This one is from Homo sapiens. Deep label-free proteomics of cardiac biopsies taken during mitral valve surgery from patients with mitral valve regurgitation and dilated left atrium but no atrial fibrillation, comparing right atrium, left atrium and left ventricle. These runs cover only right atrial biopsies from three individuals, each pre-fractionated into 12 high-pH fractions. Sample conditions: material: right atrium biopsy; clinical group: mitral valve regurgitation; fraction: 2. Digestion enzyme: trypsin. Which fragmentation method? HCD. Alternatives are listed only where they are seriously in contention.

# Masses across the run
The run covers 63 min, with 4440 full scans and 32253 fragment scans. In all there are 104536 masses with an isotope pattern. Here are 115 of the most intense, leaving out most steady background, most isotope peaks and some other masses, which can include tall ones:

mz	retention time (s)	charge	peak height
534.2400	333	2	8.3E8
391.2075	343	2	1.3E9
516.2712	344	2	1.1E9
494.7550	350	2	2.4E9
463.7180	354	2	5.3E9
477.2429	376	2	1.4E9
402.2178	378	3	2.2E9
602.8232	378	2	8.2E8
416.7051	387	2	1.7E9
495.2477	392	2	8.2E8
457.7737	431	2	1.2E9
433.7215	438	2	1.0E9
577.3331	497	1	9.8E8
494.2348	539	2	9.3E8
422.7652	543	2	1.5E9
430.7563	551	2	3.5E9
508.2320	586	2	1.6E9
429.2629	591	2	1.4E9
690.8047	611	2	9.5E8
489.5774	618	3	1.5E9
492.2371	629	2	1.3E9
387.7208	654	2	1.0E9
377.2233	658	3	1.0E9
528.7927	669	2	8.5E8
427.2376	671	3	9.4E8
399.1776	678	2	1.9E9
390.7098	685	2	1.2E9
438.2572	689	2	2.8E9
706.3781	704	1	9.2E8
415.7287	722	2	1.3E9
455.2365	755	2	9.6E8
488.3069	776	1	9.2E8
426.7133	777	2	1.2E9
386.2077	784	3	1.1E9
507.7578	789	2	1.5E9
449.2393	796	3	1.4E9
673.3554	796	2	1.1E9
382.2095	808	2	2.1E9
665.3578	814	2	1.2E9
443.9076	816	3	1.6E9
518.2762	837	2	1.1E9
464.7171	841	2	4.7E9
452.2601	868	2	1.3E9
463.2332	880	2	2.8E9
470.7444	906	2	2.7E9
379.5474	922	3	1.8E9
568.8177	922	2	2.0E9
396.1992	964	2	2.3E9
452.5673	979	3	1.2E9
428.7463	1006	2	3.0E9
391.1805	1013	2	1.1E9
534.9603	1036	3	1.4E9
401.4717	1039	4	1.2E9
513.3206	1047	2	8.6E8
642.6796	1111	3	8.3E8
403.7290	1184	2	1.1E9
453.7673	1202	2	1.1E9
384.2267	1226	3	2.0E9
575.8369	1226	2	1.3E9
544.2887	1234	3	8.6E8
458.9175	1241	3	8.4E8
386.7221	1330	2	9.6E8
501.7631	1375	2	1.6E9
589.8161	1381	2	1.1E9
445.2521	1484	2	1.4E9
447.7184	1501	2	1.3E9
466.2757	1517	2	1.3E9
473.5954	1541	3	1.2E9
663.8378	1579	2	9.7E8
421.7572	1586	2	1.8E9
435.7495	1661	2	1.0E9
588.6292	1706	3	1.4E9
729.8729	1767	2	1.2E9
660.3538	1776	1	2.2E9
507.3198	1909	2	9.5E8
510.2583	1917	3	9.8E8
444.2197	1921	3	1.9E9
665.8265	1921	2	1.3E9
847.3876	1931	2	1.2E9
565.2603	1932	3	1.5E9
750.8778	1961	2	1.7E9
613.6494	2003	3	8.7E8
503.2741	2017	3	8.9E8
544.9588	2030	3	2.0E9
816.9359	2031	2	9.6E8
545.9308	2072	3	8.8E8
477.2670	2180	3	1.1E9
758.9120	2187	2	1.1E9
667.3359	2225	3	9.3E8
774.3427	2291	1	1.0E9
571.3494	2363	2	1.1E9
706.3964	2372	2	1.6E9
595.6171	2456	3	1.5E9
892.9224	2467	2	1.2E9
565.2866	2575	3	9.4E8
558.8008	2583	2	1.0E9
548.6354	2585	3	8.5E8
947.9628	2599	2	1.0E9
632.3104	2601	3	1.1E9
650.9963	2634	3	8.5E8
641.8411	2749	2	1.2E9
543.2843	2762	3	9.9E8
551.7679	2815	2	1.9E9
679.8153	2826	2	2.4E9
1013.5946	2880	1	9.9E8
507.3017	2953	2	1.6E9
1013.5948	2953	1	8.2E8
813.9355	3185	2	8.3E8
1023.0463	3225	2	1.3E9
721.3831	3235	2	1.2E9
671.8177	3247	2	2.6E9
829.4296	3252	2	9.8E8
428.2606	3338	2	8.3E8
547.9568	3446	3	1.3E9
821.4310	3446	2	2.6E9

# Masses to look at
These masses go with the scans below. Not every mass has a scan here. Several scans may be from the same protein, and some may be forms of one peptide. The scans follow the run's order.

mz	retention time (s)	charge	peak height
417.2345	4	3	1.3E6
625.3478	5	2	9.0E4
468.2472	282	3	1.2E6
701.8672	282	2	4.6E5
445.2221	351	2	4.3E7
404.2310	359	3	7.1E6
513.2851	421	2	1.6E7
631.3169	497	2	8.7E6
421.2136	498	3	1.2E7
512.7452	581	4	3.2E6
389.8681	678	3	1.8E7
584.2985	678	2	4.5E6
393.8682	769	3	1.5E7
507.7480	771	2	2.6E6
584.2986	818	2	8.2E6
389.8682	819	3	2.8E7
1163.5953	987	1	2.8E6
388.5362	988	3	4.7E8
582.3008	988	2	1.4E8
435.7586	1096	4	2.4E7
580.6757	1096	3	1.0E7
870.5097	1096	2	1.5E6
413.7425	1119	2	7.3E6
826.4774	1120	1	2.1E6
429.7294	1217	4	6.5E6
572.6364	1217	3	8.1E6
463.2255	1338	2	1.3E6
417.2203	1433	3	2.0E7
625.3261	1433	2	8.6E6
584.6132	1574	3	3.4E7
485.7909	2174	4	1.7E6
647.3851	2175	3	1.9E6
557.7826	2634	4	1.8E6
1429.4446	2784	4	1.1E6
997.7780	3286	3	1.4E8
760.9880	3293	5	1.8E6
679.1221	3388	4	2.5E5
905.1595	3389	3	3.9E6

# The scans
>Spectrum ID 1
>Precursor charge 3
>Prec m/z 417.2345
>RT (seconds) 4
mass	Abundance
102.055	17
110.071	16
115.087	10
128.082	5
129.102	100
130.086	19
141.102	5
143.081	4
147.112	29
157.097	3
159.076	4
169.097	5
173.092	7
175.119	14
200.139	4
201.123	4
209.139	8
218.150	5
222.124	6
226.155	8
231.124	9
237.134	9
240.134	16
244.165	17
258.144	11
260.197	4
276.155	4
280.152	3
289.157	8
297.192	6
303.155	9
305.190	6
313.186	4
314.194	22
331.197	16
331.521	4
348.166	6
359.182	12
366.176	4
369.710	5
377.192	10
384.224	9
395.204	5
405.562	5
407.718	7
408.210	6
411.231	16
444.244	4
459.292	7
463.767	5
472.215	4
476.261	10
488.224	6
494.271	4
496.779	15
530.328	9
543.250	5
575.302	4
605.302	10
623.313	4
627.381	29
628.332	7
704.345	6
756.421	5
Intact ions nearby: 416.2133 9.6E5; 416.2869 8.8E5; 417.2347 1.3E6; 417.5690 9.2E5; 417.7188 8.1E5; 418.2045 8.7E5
Sequences that fit:
1) EKHVEPAKSPK | 0.99
Protein: Triadin (TRDN, Q13061)
Interpreted peaks:
y1: 147.112
y2: 244.165
y3: 331.197
y4: 459.292
y5: 530.328
y6: 627.381
y6++: 314.194
y7: 756.421
y9++: 496.779
y9+++: 331.521
b2: 258.144
b3: 395.204
b4: 494.271
b5: 623.313
y1-H2O: 129.102
y1-NH3: 130.086
y2-H2O: 226.155
y3-H2O: 313.186
y3-H2O++: 157.097
y6-H2O++: 305.190
y7-H2O++: 369.710
b2-H2O: 240.134
b3-H2O: 377.192
b4-H2O: 476.261
b5-H2O: 605.302
b5-H2O++: 303.155
a1: 102.055
prec-H2O+++: 411.231
int. PA-CO: 141.102
int. PA: 169.097
int. AK: 200.139
int. HV-CO: 209.139
int. HV: 237.134
int. PAK: 297.192
int. HVE-H2O: 348.166
int. HVE: 366.176
int. PAKS: 384.224
Imm-H: 110.071

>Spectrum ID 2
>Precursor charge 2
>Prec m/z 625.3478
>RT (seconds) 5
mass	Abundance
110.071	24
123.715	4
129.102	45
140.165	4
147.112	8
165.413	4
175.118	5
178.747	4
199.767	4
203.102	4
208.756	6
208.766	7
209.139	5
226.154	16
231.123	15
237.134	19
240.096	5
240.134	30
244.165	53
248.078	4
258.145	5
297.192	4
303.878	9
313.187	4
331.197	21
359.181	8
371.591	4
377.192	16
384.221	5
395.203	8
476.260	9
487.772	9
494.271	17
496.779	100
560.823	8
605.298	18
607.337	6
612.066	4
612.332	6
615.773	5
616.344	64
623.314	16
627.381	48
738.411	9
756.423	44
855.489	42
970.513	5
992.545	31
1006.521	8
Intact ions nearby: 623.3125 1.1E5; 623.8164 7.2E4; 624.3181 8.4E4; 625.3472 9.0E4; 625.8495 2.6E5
The same neutral mass as scan 1, at another charge and at about the same time. The peaks in common include that scan's b4, b5, y1, y2, y3, y6, y7 and y9++.
Sequences that fit:
1) EKHVEPAKSPK | 0.99
Protein: Triadin (TRDN, Q13061)
Interpreted peaks:
y1: 147.112
y2: 244.165
y3: 331.197
y6: 627.381
y7: 756.423
y8: 855.489
y9: 992.545
y9++: 496.779
y10++: 560.823
b2: 258.145
b3: 395.203
b4: 494.271
b5: 623.314
b9: 1006.521
y1-H2O: 129.102
y2-H2O: 226.154
y3-H2O: 313.187
y7-H2O: 738.411
y9-H2O++: 487.772
b2-H2O: 240.134
b3-H2O: 377.192
b4-H2O: 476.260
b5-H2O: 605.298
prec-H2O++: 616.344
int. HV-CO: 209.139
int. HV: 237.134
int. PAK: 297.192
int. PAKS: 384.221
Imm-H: 110.071

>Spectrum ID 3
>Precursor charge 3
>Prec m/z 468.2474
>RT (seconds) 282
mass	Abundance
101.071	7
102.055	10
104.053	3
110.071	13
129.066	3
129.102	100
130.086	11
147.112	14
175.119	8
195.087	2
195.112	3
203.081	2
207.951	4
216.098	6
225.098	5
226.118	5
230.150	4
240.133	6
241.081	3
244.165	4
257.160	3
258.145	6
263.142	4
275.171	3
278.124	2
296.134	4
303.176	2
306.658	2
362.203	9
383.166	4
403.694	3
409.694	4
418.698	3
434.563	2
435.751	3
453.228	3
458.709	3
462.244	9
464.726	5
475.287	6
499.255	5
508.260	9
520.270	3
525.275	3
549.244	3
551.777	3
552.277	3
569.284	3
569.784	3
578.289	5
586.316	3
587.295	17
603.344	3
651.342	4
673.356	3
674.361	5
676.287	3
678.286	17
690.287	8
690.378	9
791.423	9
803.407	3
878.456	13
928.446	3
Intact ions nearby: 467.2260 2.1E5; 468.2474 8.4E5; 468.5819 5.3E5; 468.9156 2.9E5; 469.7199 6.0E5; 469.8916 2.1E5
Sequences that fit:
1) TKASHSTSQLSQK | 0.99
Protein: WD repeat-containing protein 37 (WDR37, Q9Y2I8)
Interpreted peaks:
y1: 147.112
y2: 275.171
y3: 362.203
y4: 475.287
y5: 603.344
y6: 690.378
y7: 791.423
y8: 878.456
y9++: 508.260
y10++: 551.777
y11++: 587.295
y12++: 651.342
y12+++: 434.563
b2: 230.150
b5: 525.275
b5++: 263.142
b6++: 306.658
b9: 928.446
b9++: 464.726
y1-H2O: 129.102
y1-NH3: 130.086
y2-H2O: 257.160
y2-NH3: 258.145
y5-NH3: 586.316
y6-NH3: 673.356
y9-H2O++: 499.255
y11-H2O++: 578.289
prec-H2O+++: 462.244
int. SQ: 216.098
int. SH: 225.098
int. ASH-H2O: 278.124
int. ASH: 296.134
int. ASHS: 383.166
Imm-Q: 101.071
Imm-H: 110.071
y10++ isotope: 552.277

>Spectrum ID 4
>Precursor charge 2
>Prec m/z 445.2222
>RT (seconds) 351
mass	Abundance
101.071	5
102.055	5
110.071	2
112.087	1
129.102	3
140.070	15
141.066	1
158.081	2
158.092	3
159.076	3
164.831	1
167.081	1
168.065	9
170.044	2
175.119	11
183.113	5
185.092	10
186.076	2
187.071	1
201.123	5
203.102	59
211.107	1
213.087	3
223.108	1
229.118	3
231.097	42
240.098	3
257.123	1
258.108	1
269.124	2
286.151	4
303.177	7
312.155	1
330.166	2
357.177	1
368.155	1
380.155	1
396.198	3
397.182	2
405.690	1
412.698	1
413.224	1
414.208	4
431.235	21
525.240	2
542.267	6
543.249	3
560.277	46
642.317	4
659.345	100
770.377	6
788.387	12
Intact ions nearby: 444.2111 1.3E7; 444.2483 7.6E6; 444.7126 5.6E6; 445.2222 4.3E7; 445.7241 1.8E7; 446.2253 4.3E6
Sequences that fit:
1) TEVEQQR | 0.99
Protein: Protein Niban 1 (NIBAN1, Q9BZQ8)
Interpreted peaks:
y1: 175.119
y2: 303.177
y3: 431.235
y4: 560.277
y5: 659.345
y6: 788.387
b2: 231.097
b3: 330.166
y1-NH3: 158.092
y2-NH3: 286.151
y3-H2O: 413.224
y3-NH3: 414.208
y4-H2O: 542.267
y4-NH3: 543.249
y5-NH3: 642.317
y6-H2O: 770.377
b2-H2O: 213.087
b3-H2O: 312.155
a2: 203.102
int. EV-CO: 201.123
int. EV-H2O: 211.107
int. EV: 229.118
int. EQ-H2O: 240.098
int. QQ: 257.123
int. EQ: 258.108
int. VEQ: 357.177
Imm-Q: 101.071
Imm-E: 102.055
Imm-R-NH3: 112.087

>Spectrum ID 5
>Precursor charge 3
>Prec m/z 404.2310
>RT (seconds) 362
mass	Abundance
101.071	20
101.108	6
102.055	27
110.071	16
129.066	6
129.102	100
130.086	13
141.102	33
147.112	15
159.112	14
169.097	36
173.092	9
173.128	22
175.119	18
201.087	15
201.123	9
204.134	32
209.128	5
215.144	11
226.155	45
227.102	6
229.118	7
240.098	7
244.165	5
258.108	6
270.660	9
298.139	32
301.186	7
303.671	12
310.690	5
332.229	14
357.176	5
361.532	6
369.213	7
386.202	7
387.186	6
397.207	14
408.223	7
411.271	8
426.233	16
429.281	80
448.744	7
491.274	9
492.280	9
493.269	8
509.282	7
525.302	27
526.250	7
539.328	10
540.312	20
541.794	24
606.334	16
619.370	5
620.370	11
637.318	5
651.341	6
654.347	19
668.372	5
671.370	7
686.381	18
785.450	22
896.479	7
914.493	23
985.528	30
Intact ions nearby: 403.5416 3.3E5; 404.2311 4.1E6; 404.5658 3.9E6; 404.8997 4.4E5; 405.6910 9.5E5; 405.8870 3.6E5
Sequences that fit:
1) KPAEVEQPKGK | 0.99
Protein: Triadin (TRDN, Q13061)
Interpreted peaks:
y1: 147.112
y2: 204.134
y3: 332.229
y4: 429.281
y4++: 215.144
y6: 686.381
y7: 785.450
y8: 914.493
y9: 985.528
y9++: 493.269
y10++: 541.794
y10+++: 361.532
b2: 226.155
b4: 426.233
b5: 525.302
b6: 654.347
y1-H2O: 129.102
y1-NH3: 130.086
y4-H2O: 411.271
y5-NH3: 540.312
y5-NH3++: 270.660
y6-H2O: 668.372
y8-H2O: 896.479
y8-H2O++: 448.744
b2-NH3: 209.128
b4-H2O: 408.223
b6-NH3: 637.318
a1: 101.108
int. PA-CO: 141.102
int. PA: 169.097
int. AE-CO: 173.092
int. AE: 201.087
int. EV-CO: 201.123
int. EV: 229.118
int. EQ-H2O: 240.098
int. EQ: 258.108
int. PAE: 298.139
int. VEQ: 357.176
int. PAEV: 397.207
int. PAEVE: 526.250
Imm-Q: 101.071
Imm-E: 102.055

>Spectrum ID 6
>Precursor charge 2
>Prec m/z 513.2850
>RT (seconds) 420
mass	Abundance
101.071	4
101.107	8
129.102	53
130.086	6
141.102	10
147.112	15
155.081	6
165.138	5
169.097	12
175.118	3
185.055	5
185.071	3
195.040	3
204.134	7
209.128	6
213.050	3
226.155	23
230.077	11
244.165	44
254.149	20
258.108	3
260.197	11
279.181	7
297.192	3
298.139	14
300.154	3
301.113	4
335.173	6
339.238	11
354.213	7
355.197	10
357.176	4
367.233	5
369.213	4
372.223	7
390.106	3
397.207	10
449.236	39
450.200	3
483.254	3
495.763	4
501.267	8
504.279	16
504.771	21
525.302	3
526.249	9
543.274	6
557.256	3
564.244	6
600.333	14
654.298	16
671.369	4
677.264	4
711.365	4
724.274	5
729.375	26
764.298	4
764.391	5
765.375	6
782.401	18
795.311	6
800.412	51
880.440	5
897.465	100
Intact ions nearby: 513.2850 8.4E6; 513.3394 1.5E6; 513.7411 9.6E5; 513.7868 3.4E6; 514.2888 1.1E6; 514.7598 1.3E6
Relative to scan 5, the neutral mass is about 185.12 Da lighter. Shared peaks include scan 5's b2, b5 and y1. Shifted by that mass: that scan's y4 to 244.165 (y2 here), y6 to 501.267 (y4 here), y7 to 600.333 (y5 here), y8 to 729.375 (y6 here), y9 to 800.412 (y7 here).
Sequences that fit:
1) KPAEVEQPK | 0.99
Protein: Triadin (TRDN, Q13061)
Interpreted peaks:
y1: 147.112
y2: 244.165
y3: 372.223
y4: 501.267
y5: 600.333
y6: 729.375
y7: 800.412
y8: 897.465
y8++: 449.236
b2: 226.155
b3: 297.192
b5: 525.302
b7: 782.401
y1-H2O: 129.102
y1-NH3: 130.086
y3-H2O: 354.213
y3-NH3: 355.197
y4-H2O: 483.254
y6-H2O: 711.365
y8-NH3: 880.440
b2-NH3: 209.128
b3-H2O: 279.181
b5-H2O++: 254.149
b7-H2O: 764.391
b7-NH3: 765.375
a1: 101.107
prec-H2O++: 504.279
prec-NH3++: 504.771
int. PA-CO: 141.102
int. PA: 169.097
int. EQ: 258.108
int. PAE: 298.139
int. AEV: 300.154
int. VEQ: 357.176
int. PAEV: 397.207
int. PAEVE: 526.249
Imm-Q: 101.071

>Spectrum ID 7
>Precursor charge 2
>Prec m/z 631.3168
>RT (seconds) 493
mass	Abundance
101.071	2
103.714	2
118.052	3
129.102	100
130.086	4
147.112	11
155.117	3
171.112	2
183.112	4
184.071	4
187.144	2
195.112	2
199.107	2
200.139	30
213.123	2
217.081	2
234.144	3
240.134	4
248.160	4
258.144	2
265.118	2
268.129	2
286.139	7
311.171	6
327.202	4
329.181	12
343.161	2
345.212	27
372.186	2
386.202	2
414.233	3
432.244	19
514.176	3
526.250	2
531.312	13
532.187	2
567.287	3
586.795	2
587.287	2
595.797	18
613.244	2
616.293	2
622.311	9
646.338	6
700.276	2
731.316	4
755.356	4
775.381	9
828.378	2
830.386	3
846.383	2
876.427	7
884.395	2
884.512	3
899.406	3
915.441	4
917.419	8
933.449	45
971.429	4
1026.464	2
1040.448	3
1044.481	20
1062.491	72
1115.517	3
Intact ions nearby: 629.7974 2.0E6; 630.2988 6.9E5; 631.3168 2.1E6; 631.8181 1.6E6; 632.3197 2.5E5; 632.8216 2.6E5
Sequences that fit:
1) AKEGTEDVSPTK | 0.99
Protein: Triadin (TRDN, Q13061)
Interpreted peaks:
y1: 147.112
y2: 248.160
y3: 345.212
y4: 432.244
y5: 531.312
y6: 646.338
y7: 775.381
y8: 876.427
y9: 933.449
y10: 1062.491
y11++: 595.797
b2: 200.139
b3: 329.181
b4: 386.202
b6: 616.293
b7: 731.316
b8: 830.386
b9: 917.419
b11: 1115.517
y1-H2O: 129.102
y1-NH3: 130.086
y3-H2O: 327.202
y4-H2O: 414.233
y9-H2O: 915.441
y10-H2O: 1044.481
y11-H2O++: 586.795
y11-NH3++: 587.287
b2-NH3: 183.112
b3-H2O: 311.171
b9-H2O: 899.406
prec-H2O++: 622.311
int. PT-CO: 171.112
int. PT: 199.107
int. KE-H2O: 240.134
int. KE: 258.144
int. SPT-H2O: 268.129
int. SPT: 286.139

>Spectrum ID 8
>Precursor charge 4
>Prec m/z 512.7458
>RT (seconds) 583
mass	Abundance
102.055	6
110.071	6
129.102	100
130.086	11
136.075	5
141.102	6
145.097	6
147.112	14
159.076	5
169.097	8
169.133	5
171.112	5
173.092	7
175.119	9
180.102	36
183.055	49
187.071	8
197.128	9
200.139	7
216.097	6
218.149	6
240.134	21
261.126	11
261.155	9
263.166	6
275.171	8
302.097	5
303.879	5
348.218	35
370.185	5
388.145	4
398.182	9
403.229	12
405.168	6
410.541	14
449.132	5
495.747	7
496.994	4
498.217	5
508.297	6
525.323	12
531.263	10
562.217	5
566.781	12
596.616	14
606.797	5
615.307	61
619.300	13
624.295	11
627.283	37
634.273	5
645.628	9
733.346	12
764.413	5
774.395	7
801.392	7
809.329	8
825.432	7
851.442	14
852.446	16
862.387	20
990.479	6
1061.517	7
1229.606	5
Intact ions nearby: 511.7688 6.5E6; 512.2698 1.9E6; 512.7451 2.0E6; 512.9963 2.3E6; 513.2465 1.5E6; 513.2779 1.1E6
Sequences that fit:
1) LM(ox)GEDEKPAAKENSEGAGAK | 0.99
Protein: Prefoldin subunit 2 (PFDN2, Q9UHV9)
Interpreted peaks:
y1: 147.112
y2: 218.149
y3: 275.171
y5: 403.229
y7: 619.300
y8: 733.346
y9: 862.387
y10: 990.479
y10++: 495.747
y11: 1061.517
y11++: 531.263
y12++: 566.781
y13: 1229.606
y13++: 615.307
y13+++: 410.541
y16++: 801.392
y18+++: 596.616
y19+++: 645.628
b2: 261.126
b5: 562.217
y1-H2O: 129.102
y1-NH3: 130.086
y2-H2O: 200.139
y13-NH3++: 606.797
b2-CH4SO: 197.128
b5-CH4SO: 498.217
int. PAA: 240.134
int. GED: 302.097
int. NSEG: 388.145
int. M(ox)GED: 449.132
Imm-E: 102.055

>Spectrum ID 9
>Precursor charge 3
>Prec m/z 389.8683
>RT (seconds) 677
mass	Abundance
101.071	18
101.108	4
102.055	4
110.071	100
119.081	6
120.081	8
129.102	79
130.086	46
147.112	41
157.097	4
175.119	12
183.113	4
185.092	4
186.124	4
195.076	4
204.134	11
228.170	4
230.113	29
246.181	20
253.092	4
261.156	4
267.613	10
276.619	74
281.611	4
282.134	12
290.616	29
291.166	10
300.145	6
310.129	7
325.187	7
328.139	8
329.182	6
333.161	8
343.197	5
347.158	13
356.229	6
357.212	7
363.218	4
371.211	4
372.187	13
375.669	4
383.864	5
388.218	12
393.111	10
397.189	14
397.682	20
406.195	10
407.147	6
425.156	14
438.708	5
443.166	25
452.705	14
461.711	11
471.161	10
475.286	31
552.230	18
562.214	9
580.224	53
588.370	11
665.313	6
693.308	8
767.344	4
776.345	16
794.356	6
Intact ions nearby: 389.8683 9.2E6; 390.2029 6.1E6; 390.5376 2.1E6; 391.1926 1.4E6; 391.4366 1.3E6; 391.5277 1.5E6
Sequences that fit:
1) HW(kyn)DHLTQVK | 0.90
Protein: Enoyl-CoA hydratase, mitochondrial (ECHS1, P30084)
Interpreted peaks:
y1: 147.112
y2: 246.181
y4: 475.286
y5: 588.370
y6++: 363.218
b2: 328.139
b3: 443.166
b4: 580.224
b4++: 290.616
b5: 693.308
b5++: 347.158
b6: 794.356
b6++: 397.682
b7++: 461.711
y1-H2O: 129.102
y1-NH3: 130.086
y2-H2O: 228.170
y3-H2O: 356.229
y3-NH3: 357.212
b2-H2O: 310.129
b3-H2O: 425.156
b4-H2O: 562.214
b4-H2O++: 281.611
b6-H2O: 776.345
b7-H2O++: 452.705
a2: 300.145
a4: 552.230
a5: 665.313
prec-H2O+++: 383.864
int. TQ: 230.113
int. DH: 253.092
int. LTQ-H2O: 325.187
int. TQV: 329.182
int. LTQ: 343.197
Imm-Q: 101.071
Imm-K: 101.108
Imm-H: 110.071

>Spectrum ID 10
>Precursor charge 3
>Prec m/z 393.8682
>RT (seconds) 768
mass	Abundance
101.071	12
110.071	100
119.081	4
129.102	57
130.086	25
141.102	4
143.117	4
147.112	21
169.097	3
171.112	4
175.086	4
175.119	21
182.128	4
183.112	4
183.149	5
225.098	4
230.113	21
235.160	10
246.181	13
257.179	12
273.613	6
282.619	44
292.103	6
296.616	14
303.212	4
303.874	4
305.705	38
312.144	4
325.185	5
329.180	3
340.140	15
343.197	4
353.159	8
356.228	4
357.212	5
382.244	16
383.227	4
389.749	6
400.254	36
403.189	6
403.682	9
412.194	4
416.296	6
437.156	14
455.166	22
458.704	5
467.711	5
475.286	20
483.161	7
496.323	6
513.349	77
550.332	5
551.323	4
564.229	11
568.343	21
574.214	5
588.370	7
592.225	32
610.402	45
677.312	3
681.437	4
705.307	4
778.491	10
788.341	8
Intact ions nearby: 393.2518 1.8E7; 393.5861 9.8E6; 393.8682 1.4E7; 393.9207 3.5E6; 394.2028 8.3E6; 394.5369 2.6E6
Against scan 9, this peptide measures about 12.00 Da heavier. Recurring here: that scan's y1, y2, y4 and y5. Shifted by that mass, divided by the ion's charge: scan 9's b2 to 340.140, b3 to 455.166, b4 to 592.225, b4++ to 296.616, b5 to 705.307.
Sequences that fit:
1) HW(ox)DHLTQVK | 0.70
2) other | 0.30
Protein: Enoyl-CoA hydratase, mitochondrial (ECHS1, P30084), if the peptide is right
Interpreted peaks:
y1: 147.112
y2: 246.181
y4: 475.286
y5: 588.370
b2: 340.140
b3: 455.166
b4: 592.225
b4++: 296.616
b5: 705.307
b5++: 353.159
b6++: 403.682
b7++: 467.711
y1-H2O: 129.102
y1-NH3: 130.086
y3-H2O: 356.228
y3-NH3: 357.212
b3-H2O: 437.156
b4-H2O: 574.214
b6-H2O: 788.341
b7-H2O++: 458.704
a2: 312.144
a4: 564.229
a5: 677.312
int. LTQ-H2O: 325.185
int. TQV: 329.180
int. LTQ: 343.197
Imm-Q: 101.071
Imm-H: 110.071

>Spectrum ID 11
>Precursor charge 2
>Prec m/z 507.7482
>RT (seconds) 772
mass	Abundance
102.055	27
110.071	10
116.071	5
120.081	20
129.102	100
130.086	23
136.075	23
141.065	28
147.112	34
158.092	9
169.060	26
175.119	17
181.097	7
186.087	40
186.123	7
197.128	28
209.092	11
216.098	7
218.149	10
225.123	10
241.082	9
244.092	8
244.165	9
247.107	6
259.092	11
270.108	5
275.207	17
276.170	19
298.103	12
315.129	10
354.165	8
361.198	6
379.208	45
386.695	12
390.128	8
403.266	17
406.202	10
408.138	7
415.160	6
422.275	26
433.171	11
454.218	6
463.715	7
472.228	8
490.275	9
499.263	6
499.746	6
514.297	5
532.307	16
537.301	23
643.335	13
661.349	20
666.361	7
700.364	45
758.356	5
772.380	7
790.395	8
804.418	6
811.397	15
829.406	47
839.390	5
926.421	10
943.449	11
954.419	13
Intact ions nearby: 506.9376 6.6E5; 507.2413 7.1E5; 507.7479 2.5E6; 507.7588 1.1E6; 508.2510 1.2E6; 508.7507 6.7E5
Sequences that fit:
1) ANEYDFKK | 0.99
Protein: Nuclear pore complex protein Nup133 (NUP133, Q8WUM0)
Interpreted peaks:
y1: 147.112
y2: 275.207
y3: 422.275
y4: 537.301
y5: 700.364
y6: 829.406
y7: 943.449
y7++: 472.228
b2: 186.087
b3: 315.129
y1-H2O: 129.102
y1-NH3: 130.086
y6-H2O: 811.397
y6-H2O++: 406.202
y7-NH3: 926.421
y7-NH3++: 463.715
b2-NH3: 169.060
b3-NH3: 298.103
a2: 158.092
int. NE-CO: 216.098
int. NE: 244.092
int. FK: 276.170
int. EYD-H2O: 390.128
int. EYD: 408.138
Imm-E: 102.055
Imm-F: 120.081
Imm-Y: 136.075

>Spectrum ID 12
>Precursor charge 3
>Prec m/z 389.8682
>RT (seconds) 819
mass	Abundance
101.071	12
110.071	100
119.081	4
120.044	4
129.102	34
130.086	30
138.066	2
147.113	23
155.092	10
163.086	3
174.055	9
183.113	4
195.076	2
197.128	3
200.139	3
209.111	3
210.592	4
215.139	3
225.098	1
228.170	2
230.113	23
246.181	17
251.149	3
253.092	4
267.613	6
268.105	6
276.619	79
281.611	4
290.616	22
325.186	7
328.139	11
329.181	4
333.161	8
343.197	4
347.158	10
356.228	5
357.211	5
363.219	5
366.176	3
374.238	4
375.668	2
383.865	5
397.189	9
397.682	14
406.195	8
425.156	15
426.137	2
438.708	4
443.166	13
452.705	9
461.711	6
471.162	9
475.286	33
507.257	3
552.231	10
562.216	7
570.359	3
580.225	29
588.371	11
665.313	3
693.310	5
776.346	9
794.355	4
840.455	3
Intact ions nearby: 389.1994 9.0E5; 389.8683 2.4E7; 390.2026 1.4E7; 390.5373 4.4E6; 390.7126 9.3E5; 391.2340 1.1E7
Same precursor as scan 9, but 2 min later. Shared peaks include that scan's b6, b6++, b7++, y1, y2, y4, y5 and y6++.
Sequences that fit:
1) HW(kyn)DHLTQVK | 0.90
Protein: Enoyl-CoA hydratase, mitochondrial (ECHS1, P30084)
Interpreted peaks:
y1: 147.113
y2: 246.181
y3: 374.238
y4: 475.286
y5: 588.371
y6++: 363.219
y7: 840.455
b2: 328.139
b3: 443.166
b4: 580.225
b4++: 290.616
b5: 693.310
b5++: 347.158
b6: 794.355
b6++: 397.682
b7++: 461.711
y1-H2O: 129.102
y1-NH3: 130.086
y2-H2O: 228.170
y3-H2O: 356.228
y3-NH3: 357.211
y5-H2O: 570.359
y8-NH3++: 507.257
b3-H2O: 425.156
b4-H2O: 562.216
b4-H2O++: 281.611
b6-H2O: 776.346
b7-H2O++: 452.705
a4: 552.231
a5: 665.313
prec-H2O+++: 383.865
int. LT-H2O: 197.128
int. LT: 215.139
int. DH-CO: 225.098
int. TQ: 230.113
int. HL: 251.149
int. DH: 253.092
int. LTQ-H2O: 325.186
int. TQV: 329.181
int. LTQ: 343.197
int. DHL: 366.176
Imm-Q: 101.071
Imm-H: 110.071

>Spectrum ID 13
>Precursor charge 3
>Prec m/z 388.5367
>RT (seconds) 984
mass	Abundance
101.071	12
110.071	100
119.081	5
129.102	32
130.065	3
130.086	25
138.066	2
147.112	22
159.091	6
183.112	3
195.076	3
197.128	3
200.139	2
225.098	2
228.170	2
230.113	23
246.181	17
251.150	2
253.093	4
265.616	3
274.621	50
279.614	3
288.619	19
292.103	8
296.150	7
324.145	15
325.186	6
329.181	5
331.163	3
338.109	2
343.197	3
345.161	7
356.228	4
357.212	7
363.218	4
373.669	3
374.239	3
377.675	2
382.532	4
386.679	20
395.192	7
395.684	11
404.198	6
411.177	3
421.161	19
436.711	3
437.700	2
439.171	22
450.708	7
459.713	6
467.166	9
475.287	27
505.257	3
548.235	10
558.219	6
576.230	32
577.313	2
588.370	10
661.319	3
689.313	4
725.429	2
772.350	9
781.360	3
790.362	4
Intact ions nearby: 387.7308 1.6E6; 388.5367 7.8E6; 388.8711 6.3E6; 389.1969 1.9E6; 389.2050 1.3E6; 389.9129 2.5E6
Relative to scan 12, this peptide measures about 3.99 Da lighter. Recurring here: scan 12's y1, y2, y3, y4, y5 and y6++. Moved by the same mass, divided by the ion's charge: that scan's b2 to 324.145, b3 to 439.171, b4 to 576.230, b4++ to 288.619, b5 to 689.313.
Sequences that fit:
1) HWDHLTQVK | 0.99
Protein: Enoyl-CoA hydratase, mitochondrial (ECHS1, P30084)
Interpreted peaks:
y1: 147.112
y2: 246.181
y3: 374.239
y4: 475.287
y5: 588.370
y6: 725.429
y6++: 363.218
b2: 324.145
b3: 439.171
b4: 576.230
b4++: 288.619
b5: 689.313
b5++: 345.161
b6: 790.362
b6++: 395.684
b7++: 459.713
y1-H2O: 129.102
y1-NH3: 130.086
y2-H2O: 228.170
y3-H2O: 356.228
y3-NH3: 357.212
y8-NH3++: 505.257
b3-H2O: 421.161
b4-H2O: 558.219
b4-H2O++: 279.614
b6-H2O: 772.350
b6-H2O++: 386.679
b7-H2O++: 450.708
a2: 296.150
a3: 411.177
a4: 548.235
a5: 661.319
prec-H2O+++: 382.532
int. DH-CO: 225.098
int. TQ: 230.113
int. HL: 251.150
int. DH: 253.093
int. LTQ-H2O: 325.186
int. TQV: 329.181
int. LTQ: 343.197
Imm-Q: 101.071
Imm-H: 110.071
Imm-W: 159.091

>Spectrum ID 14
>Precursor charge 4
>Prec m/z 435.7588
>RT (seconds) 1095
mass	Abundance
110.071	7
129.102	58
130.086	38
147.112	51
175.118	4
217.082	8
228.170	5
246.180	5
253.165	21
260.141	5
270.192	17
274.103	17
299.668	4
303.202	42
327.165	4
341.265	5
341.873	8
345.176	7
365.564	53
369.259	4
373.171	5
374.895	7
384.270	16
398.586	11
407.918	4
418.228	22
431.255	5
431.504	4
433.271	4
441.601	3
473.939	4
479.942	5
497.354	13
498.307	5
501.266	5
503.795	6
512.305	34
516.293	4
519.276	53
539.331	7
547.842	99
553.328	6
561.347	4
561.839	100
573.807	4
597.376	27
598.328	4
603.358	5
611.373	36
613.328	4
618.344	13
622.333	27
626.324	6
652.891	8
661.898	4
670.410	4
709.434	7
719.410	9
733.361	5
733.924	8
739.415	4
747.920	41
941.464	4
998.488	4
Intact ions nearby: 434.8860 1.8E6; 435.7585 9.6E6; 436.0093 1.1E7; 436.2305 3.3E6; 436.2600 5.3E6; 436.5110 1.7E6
Sequences that fit:
1) IRVKPDRTGVVTDGVK | 0.99
Protein: Electron transfer flavoprotein subunit beta (ETFB, P38117)
Interpreted peaks:
y1: 147.112
y2: 246.180
y3: 303.202
y4: 418.228
y5: 519.276
y5++: 260.141
y6: 618.344
y10++: 516.293
y11++: 573.807
y12++: 622.333
b2: 270.192
b3: 369.259
b4: 497.354
b6: 709.434
b7++: 433.271
b9++: 512.305
b9+++: 341.873
b10++: 561.839
b10+++: 374.895
b11++: 611.373
b11+++: 407.918
b12++: 661.898
b12+++: 441.601
b13++: 719.410
b13+++: 479.942
b14++: 747.920
y1-H2O: 129.102
y1-NH3: 130.086
y2-H2O: 228.170
y5-H2O: 501.266
y12-H2O++: 613.328
b2-NH3: 253.165
b9-NH3++: 503.795
b10-NH3++: 553.328
b12-H2O++: 652.891
b14-NH3++: 739.415
a3: 341.265
prec-H2O++++: 431.255
prec-NH3++++: 431.504
int. TD: 217.082
int. TDG: 274.103
int. VTDG: 373.171
int. RVK: 384.270
int. PDRTGV: 626.324

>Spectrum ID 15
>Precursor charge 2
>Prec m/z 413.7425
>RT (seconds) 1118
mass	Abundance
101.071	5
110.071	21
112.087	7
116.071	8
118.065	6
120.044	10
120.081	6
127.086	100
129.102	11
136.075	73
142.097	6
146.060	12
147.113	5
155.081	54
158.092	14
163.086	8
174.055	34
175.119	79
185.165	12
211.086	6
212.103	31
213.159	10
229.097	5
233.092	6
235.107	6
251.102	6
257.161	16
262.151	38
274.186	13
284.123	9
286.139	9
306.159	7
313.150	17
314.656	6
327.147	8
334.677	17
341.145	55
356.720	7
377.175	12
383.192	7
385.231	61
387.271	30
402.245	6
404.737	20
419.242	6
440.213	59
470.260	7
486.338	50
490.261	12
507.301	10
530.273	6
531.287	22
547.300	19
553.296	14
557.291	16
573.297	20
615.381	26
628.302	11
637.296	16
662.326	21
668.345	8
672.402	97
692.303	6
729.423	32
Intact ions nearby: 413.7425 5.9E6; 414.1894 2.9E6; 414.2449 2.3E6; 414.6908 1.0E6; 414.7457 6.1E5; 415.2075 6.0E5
Sequences that fit:
1) GDLPGLVR | 0.95
Protein: CB1 cannabinoid receptor-interacting protein 1 (CNRIP1, Q96F85)
Interpreted peaks:
y1: 175.119
y2: 274.186
y3: 387.271
y7++: 385.231
b3: 286.139
b4: 383.192
b5: 440.213
b6: 553.296
y1-NH3: 158.092
y2-NH3: 257.161
prec-H2O++: 404.737
Imm-R-NH3: 112.087

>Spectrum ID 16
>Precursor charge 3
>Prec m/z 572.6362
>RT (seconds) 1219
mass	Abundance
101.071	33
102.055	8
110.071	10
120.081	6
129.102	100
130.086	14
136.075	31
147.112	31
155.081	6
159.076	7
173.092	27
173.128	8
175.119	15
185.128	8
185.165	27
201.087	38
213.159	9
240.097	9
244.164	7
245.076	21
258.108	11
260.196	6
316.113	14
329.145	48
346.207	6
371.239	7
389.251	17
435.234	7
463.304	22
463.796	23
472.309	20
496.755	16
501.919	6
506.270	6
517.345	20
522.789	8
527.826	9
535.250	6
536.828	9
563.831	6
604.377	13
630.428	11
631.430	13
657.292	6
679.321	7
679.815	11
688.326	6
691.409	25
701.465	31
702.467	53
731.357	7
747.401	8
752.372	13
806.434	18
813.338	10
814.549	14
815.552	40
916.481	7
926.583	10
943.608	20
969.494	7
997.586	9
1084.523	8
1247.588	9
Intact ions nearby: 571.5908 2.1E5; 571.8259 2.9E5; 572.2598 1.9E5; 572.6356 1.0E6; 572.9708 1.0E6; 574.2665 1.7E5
Sequences that fit:
1) VLKQYDYDSSTIRK | 0.99
Protein: Protein Niban 1 (NIBAN1, Q9BZQ8)
Interpreted peaks:
y1: 147.112
y4: 517.345
y5: 604.377
y6: 691.409
y6++: 346.207
y7: 806.434
y8: 969.494
y9: 1084.523
y10: 1247.588
y11++: 688.326
y12++: 752.372
y12+++: 501.919
b2: 213.159
b6: 747.401
y1-H2O: 129.102
y1-NH3: 130.086
y11-H2O++: 679.321
y11-NH3++: 679.815
a2: 185.165
int. TIR: 371.239
int. KQYD: 535.250
Imm-Q: 101.071
Imm-Y: 136.075

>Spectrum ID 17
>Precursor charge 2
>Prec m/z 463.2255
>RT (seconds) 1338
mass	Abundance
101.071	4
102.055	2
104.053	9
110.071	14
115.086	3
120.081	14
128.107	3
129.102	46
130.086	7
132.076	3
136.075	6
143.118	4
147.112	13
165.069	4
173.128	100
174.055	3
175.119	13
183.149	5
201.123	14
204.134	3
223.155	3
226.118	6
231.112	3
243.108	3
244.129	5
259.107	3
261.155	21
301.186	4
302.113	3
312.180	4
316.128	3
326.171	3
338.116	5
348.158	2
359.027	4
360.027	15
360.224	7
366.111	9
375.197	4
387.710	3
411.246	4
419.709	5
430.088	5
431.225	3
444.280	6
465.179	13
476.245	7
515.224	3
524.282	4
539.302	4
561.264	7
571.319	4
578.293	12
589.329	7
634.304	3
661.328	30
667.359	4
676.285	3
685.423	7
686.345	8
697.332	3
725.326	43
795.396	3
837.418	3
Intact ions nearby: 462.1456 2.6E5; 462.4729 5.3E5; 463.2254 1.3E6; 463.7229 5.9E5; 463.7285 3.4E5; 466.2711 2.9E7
Sequences that fit:
1) SLM(ox)W(diox)VNK | 0.90
Protein: CB1 cannabinoid receptor-interacting protein 1 (CNRIP1, Q96F85)
Interpreted peaks:
y1: 147.112
y2: 261.155
y3: 360.224
y4: 578.293
y5: 725.326
y6++: 419.709
b2: 201.123
b3: 348.158
y1-H2O: 129.102
y1-NH3: 130.086
y2-NH3: 244.129
y4-NH3: 561.264
y5-CH4SO: 661.328
y6-CH4SO++: 387.710
a2: 173.128
prec-CH4SO++: 431.225
int. M(ox)W(diox)-CO: 338.116
int. M(ox)W(diox): 366.111
int. M(ox)W(diox)V: 465.179
Imm-M: 104.053

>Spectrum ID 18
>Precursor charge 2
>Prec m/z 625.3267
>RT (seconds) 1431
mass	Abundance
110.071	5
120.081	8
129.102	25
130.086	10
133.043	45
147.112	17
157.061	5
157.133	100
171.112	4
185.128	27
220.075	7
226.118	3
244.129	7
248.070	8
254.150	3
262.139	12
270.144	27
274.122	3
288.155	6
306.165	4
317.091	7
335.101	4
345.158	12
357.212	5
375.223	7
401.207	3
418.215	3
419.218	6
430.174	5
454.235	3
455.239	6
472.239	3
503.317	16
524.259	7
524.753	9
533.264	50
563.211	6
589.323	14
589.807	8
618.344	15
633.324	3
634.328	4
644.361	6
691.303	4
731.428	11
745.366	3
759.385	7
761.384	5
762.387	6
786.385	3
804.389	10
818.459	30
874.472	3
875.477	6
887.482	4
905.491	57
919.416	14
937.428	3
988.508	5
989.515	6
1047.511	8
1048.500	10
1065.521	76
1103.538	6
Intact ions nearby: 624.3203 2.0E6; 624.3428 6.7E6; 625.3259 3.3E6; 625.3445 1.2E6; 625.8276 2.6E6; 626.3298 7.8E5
Sequences that fit:
1) AIC(cam)SSIDKLDK | 0.99
Protein: Histidine--tRNA ligase, mitochondrial (HARS2, P49590)
Interpreted peaks:
y1: 147.112
y2: 262.139
y3: 375.223
y4: 503.317
y5: 618.344
y6: 731.428
y7: 818.459
y8: 905.491
y9: 1065.521
y9++: 533.264
y10++: 589.807
b2: 185.128
b3: 345.158
b9: 988.508
b10: 1103.538
y1-H2O: 129.102
y1-NH3: 130.086
y2-H2O: 244.129
y3-H2O: 357.212
y8-H2O: 887.482
y9-H2O: 1047.511
y9-NH3: 1048.500
y9-H2O++: 524.259
y9-NH3++: 524.753
a2: 157.133
int. C(cam)S-CO: 220.075
int. C(cam)S: 248.070
int. SSI-H2O: 270.144
int. IC(cam): 274.122
int. SSI: 288.155
int. C(cam)SS-H2O: 317.091
int. C(cam)SS: 335.101
int. DKLD: 472.239
Imm-C(cam): 133.043
b9 isotope: 989.515

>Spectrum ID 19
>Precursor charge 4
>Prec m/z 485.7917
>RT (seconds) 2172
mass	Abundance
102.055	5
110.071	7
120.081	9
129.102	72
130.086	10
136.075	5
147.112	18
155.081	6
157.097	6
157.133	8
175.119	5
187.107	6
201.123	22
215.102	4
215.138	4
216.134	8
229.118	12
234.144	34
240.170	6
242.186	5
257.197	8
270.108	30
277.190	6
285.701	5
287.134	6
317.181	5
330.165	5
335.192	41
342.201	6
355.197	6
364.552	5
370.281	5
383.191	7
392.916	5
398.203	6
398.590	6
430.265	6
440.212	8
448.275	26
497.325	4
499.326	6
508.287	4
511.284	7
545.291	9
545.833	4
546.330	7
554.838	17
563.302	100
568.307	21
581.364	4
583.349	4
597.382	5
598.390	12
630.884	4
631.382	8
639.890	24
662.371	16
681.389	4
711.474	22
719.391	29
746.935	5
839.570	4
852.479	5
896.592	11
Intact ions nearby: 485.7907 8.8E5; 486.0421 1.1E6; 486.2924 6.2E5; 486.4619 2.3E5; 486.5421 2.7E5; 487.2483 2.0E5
Sequences that fit:
1) KKIEVIKPGDLGVDLTSK | 0.99
Protein: Electron transfer flavoprotein subunit beta (ETFB, P38117)
Interpreted peaks:
y1: 147.112
y2: 234.144
y3: 335.192
y4: 448.275
y5: 563.302
y6: 662.371
y7: 719.391
b2: 257.197
b2++: 129.102
b3: 370.281
b4: 499.326
b5: 598.390
b6: 711.474
b7: 839.570
b9++: 497.325
b10++: 554.838
b12++: 639.890
b14++: 746.935
y1-NH3: 130.086
y2-H2O: 216.134
y3-H2O: 317.181
y4-H2O: 430.265
y5-H2O: 545.291
b2-NH3: 240.170
b5-NH3: 581.364
b10-H2O++: 545.833
b10-NH3++: 546.330
b12-H2O++: 630.884
b12-NH3++: 631.382
int. PG: 155.081
int. GV: 157.097
int. VD-CO: 187.107
int. EV-CO: 201.123
int. VD: 215.102
int. LT: 215.138
int. EV: 229.118
int. KI: 242.186
int. PGD: 270.108
int. DLT: 330.165
int. IEV: 342.201
int. PGDL: 383.191
int. KPGD: 398.203
int. PGDLG: 440.212
Imm-E: 102.055

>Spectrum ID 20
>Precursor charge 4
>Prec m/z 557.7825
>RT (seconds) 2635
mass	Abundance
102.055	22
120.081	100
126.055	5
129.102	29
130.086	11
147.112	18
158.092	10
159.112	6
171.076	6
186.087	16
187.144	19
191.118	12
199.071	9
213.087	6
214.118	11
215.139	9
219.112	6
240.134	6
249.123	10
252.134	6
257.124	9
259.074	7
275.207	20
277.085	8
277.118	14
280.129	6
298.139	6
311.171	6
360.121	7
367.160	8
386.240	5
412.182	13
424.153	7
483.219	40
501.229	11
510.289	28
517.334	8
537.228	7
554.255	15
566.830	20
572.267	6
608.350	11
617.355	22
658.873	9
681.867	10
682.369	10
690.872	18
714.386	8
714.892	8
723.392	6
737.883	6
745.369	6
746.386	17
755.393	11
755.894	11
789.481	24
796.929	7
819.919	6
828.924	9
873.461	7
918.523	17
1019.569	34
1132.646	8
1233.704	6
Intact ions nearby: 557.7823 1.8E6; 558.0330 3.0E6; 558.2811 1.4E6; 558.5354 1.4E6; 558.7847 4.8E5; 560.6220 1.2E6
Sequences that fit:
1) ESVNAAFEM(ox)TLTEGSKLEKK | 0.99
Protein: Enoyl-CoA hydratase, mitochondrial (ECHS1, P30084)
Interpreted peaks:
y1: 147.112
y2: 275.207
y4: 517.334
y7: 789.481
y8: 918.523
y9: 1019.569
y9++: 510.289
y10: 1132.646
y10++: 566.830
y11: 1233.704
y11++: 617.355
y12++: 690.872
y13++: 755.393
y14++: 828.924
b5: 501.229
b6: 572.267
y1-H2O: 129.102
y1-NH3: 130.086
y3-H2O: 386.240
y11-H2O++: 608.350
y12-CH4SO++: 658.873
y12-H2O++: 681.867
y13-CH4SO++: 723.392
y13-H2O++: 746.386
y14-CH4SO++: 796.929
y14-H2O++: 819.919
b2-H2O: 199.071
b3-H2O: 298.139
b4-H2O: 412.182
b5-H2O: 483.219
b6-H2O: 554.255
a1: 102.055
int. NA-CO: 158.092
int. NA: 186.087
int. TL-CO: 187.144
int. AF-CO: 191.118
int. VN: 214.118
int. TL: 215.139
int. AF: 219.112
int. FE-CO: 249.123
int. NAA: 257.124
int. EM(ox)-H2O: 259.074
int. EM(ox): 277.085
int. FE: 277.118
int. FEM(ox): 424.153
Imm-F: 120.081
y12-H2O++ isotope: 682.369
y13++ isotope: 755.894

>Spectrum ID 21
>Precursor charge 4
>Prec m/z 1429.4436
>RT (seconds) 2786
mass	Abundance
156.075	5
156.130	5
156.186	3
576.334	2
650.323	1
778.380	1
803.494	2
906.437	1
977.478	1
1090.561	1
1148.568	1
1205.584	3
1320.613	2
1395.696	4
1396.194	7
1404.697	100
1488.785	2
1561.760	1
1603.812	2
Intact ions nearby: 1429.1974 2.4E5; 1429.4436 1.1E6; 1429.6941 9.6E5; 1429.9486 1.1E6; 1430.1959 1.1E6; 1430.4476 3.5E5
Sequences that fit: unassigned

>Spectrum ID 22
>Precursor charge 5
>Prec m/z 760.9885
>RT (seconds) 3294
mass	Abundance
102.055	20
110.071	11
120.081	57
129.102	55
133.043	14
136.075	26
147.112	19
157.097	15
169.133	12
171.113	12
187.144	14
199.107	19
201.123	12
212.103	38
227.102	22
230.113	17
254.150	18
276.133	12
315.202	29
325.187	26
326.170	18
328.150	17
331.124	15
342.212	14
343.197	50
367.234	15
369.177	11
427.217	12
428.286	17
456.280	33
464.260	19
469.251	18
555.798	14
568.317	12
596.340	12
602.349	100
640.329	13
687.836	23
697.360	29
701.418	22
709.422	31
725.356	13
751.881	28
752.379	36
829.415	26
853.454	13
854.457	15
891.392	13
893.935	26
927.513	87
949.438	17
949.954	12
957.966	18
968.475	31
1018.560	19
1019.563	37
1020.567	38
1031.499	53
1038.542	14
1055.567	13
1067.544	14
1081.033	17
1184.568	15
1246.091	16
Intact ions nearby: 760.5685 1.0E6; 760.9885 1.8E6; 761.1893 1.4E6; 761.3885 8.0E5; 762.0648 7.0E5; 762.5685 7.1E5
Sequences that fit:
1) ASAILPGVLGSETLSNEVFQESEEEKQPEVPSSLAK via the M+1 peak | 0.90
Protein: Protein Niban 1 (NIBAN1, Q9BZQ8)
Interpreted peaks:
y1: 147.112
y6: 602.349
y7: 701.418
y9: 927.513
y9++: 464.260
y10: 1055.567
y15++: 829.415
y16++: 893.935
y17++: 957.966
y18++: 1031.499
y19++: 1081.033
y22++: 1246.091
b3: 230.113
b4: 343.197
b5: 456.280
b8: 709.422
y1-H2O: 129.102
y2-NH3: 201.123
y10-NH3: 1038.542
b3-H2O: 212.103
b4-H2O: 325.187
a4: 315.202
a5: 428.286
int. GV: 157.097
int. LG: 171.113
int. PE-CO: 199.107
int. PE: 227.102
int. PGV: 254.150
int. FQ: 276.133
int. PEV: 326.170
int. SNE: 331.124
int. LPGV: 367.234
Imm-E: 102.055
Imm-F: 120.081

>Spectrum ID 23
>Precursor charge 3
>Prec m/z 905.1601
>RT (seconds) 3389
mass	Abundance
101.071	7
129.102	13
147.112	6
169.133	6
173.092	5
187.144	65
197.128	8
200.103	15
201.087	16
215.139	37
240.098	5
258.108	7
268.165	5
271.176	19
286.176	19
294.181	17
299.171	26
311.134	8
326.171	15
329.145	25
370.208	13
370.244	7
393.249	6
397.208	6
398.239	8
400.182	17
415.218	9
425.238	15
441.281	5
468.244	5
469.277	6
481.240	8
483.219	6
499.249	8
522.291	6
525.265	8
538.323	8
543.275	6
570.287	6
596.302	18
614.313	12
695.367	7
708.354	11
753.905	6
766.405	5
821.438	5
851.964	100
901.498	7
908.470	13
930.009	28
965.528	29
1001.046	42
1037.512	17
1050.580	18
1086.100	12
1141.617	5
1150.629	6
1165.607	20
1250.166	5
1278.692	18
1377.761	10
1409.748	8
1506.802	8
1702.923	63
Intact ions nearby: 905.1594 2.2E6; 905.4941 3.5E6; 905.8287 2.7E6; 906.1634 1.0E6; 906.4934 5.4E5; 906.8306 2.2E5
Sequences that fit:
1) TIAEQAVAAGVPVEVIKESLGEEVFK | 0.99
Protein: Guanylate cyclase soluble subunit alpha-1 (GUCY1A1, Q02108)
Interpreted peaks:
y1: 147.112
y2: 294.181
y3: 393.249
y3++: 197.128
y4: 522.291
y5++: 326.171
y6: 708.354
y7: 821.438
y8: 908.470
y9: 1037.512
y10: 1165.607
y11: 1278.692
y12: 1377.761
y13: 1506.802
y13++: 753.905
y15: 1702.923
y15++: 851.964
y16++: 901.498
y17++: 930.009
y18++: 965.528
y19++: 1001.046
y20++: 1050.580
y21++: 1086.100
y24++: 1250.166
b2: 215.139
b3: 286.176
b4: 415.218
b5: 543.275
b6: 614.313
y1-H2O: 129.102
y22-NH3++: 1141.617
b3-H2O: 268.165
b4-H2O: 397.208
b5-H2O: 525.265
b6-H2O: 596.302
b7-H2O: 695.367
b8-H2O: 766.405
a2: 187.144
int. AE-CO: 173.092
int. QA: 200.103
int. AE: 201.087
int. EQ-H2O: 240.098
int. EQ: 258.108
int. QAV: 299.171
int. AEQ-H2O: 311.134
int. AEQ: 329.145
int. QAVA: 370.208
int. AEQA: 400.182
int. VPVE: 425.238
int. PVEVI: 538.323
Imm-Q: 101.071

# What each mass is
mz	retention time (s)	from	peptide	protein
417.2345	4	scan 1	EKHVEPAKSPK	TRDN
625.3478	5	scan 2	EKHVEPAKSPK	TRDN
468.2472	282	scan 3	TKASHSTSQLSQK	WDR37
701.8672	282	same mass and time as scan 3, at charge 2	TKASHSTSQLSQK	WDR37
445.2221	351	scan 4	TEVEQQR	NIBAN1
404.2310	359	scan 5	KPAEVEQPKGK	TRDN
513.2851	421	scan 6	KPAEVEQPK	TRDN
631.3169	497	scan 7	AKEGTEDVSPTK	TRDN
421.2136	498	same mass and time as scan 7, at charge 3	AKEGTEDVSPTK	TRDN
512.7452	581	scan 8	LM(ox)GEDEKPAAKENSEGAGAK	PFDN2
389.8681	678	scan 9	HW(kyn)DHLTQVK	ECHS1
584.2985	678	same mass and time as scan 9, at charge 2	HW(kyn)DHLTQVK	ECHS1
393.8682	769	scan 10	HW(ox)DHLTQVK (uncertain)	ECHS1, if the peptide is right
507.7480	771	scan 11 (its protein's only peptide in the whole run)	ANEYDFKK	NUP133 (rests on one peptide)
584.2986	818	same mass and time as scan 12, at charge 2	HW(kyn)DHLTQVK	ECHS1
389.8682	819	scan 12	HW(kyn)DHLTQVK	ECHS1
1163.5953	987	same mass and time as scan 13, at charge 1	HWDHLTQVK	ECHS1
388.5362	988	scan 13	HWDHLTQVK	ECHS1
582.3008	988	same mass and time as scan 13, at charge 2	HWDHLTQVK	ECHS1
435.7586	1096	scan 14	IRVKPDRTGVVTDGVK	ETFB
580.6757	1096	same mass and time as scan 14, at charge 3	IRVKPDRTGVVTDGVK	ETFB
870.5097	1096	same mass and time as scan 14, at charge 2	IRVKPDRTGVVTDGVK	ETFB
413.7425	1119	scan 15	GDLPGLVR	CNRIP1
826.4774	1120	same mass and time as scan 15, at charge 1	GDLPGLVR	CNRIP1
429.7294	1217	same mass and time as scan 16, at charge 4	VLKQYDYDSSTIRK	NIBAN1
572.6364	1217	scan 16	VLKQYDYDSSTIRK	NIBAN1
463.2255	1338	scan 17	SLM(ox)W(diox)VNK	CNRIP1
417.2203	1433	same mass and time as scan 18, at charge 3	AIC(cam)SSIDKLDK	HARS2
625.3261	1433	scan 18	AIC(cam)SSIDKLDK	HARS2
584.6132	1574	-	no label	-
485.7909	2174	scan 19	KKIEVIKPGDLGVDLTSK	ETFB
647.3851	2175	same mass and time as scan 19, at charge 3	KKIEVIKPGDLGVDLTSK	ETFB
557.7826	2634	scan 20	ESVNAAFEM(ox)TLTEGSKLEKK	ECHS1
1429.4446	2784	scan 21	no label	-
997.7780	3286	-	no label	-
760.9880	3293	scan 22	ASAILPGVLGSETLSNEVFQESEEEKQPEVPSSLAK via the M+1 peak	NIBAN1
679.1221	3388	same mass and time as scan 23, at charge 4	TIAEQAVAAGVPVEVIKESLGEEVFK	GUCY1A1
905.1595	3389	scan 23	TIAEQAVAAGVPVEVIKESLGEEVFK	GUCY1A1

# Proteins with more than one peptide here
- Scans 1, 2, 5, 6 and 7: 4 peptides of Triadin (TRDN, Q13061). These scans cover residues 385-395, 401-411 and 670-681 of its 729 residues.
- Scans 4, 16 and 22: 3 peptides of Protein Niban 1 (NIBAN1, Q9BZQ8). These scans cover residues 46-52, 480-493 and 601-636 of its 928 residues.
- Scans 9, 12, 13 and 20: 2 peptides of Enoyl-CoA hydratase, mitochondrial (ECHS1, P30084). These scans cover residues 119-127 and 242-261 of its 290 residues. Scan 10 may belong here too.
- Scans 14 and 19: 2 peptides of Electron transfer flavoprotein subunit beta (ETFB, P38117). These scans cover residues 20-35 and 204-221 of its 255 residues.
- Scans 15 and 17: 2 peptides of CB1 cannabinoid receptor-interacting protein 1 (CNRIP1, Q96F85). These scans cover residues 2-9 and 154-160 of its 164 residues.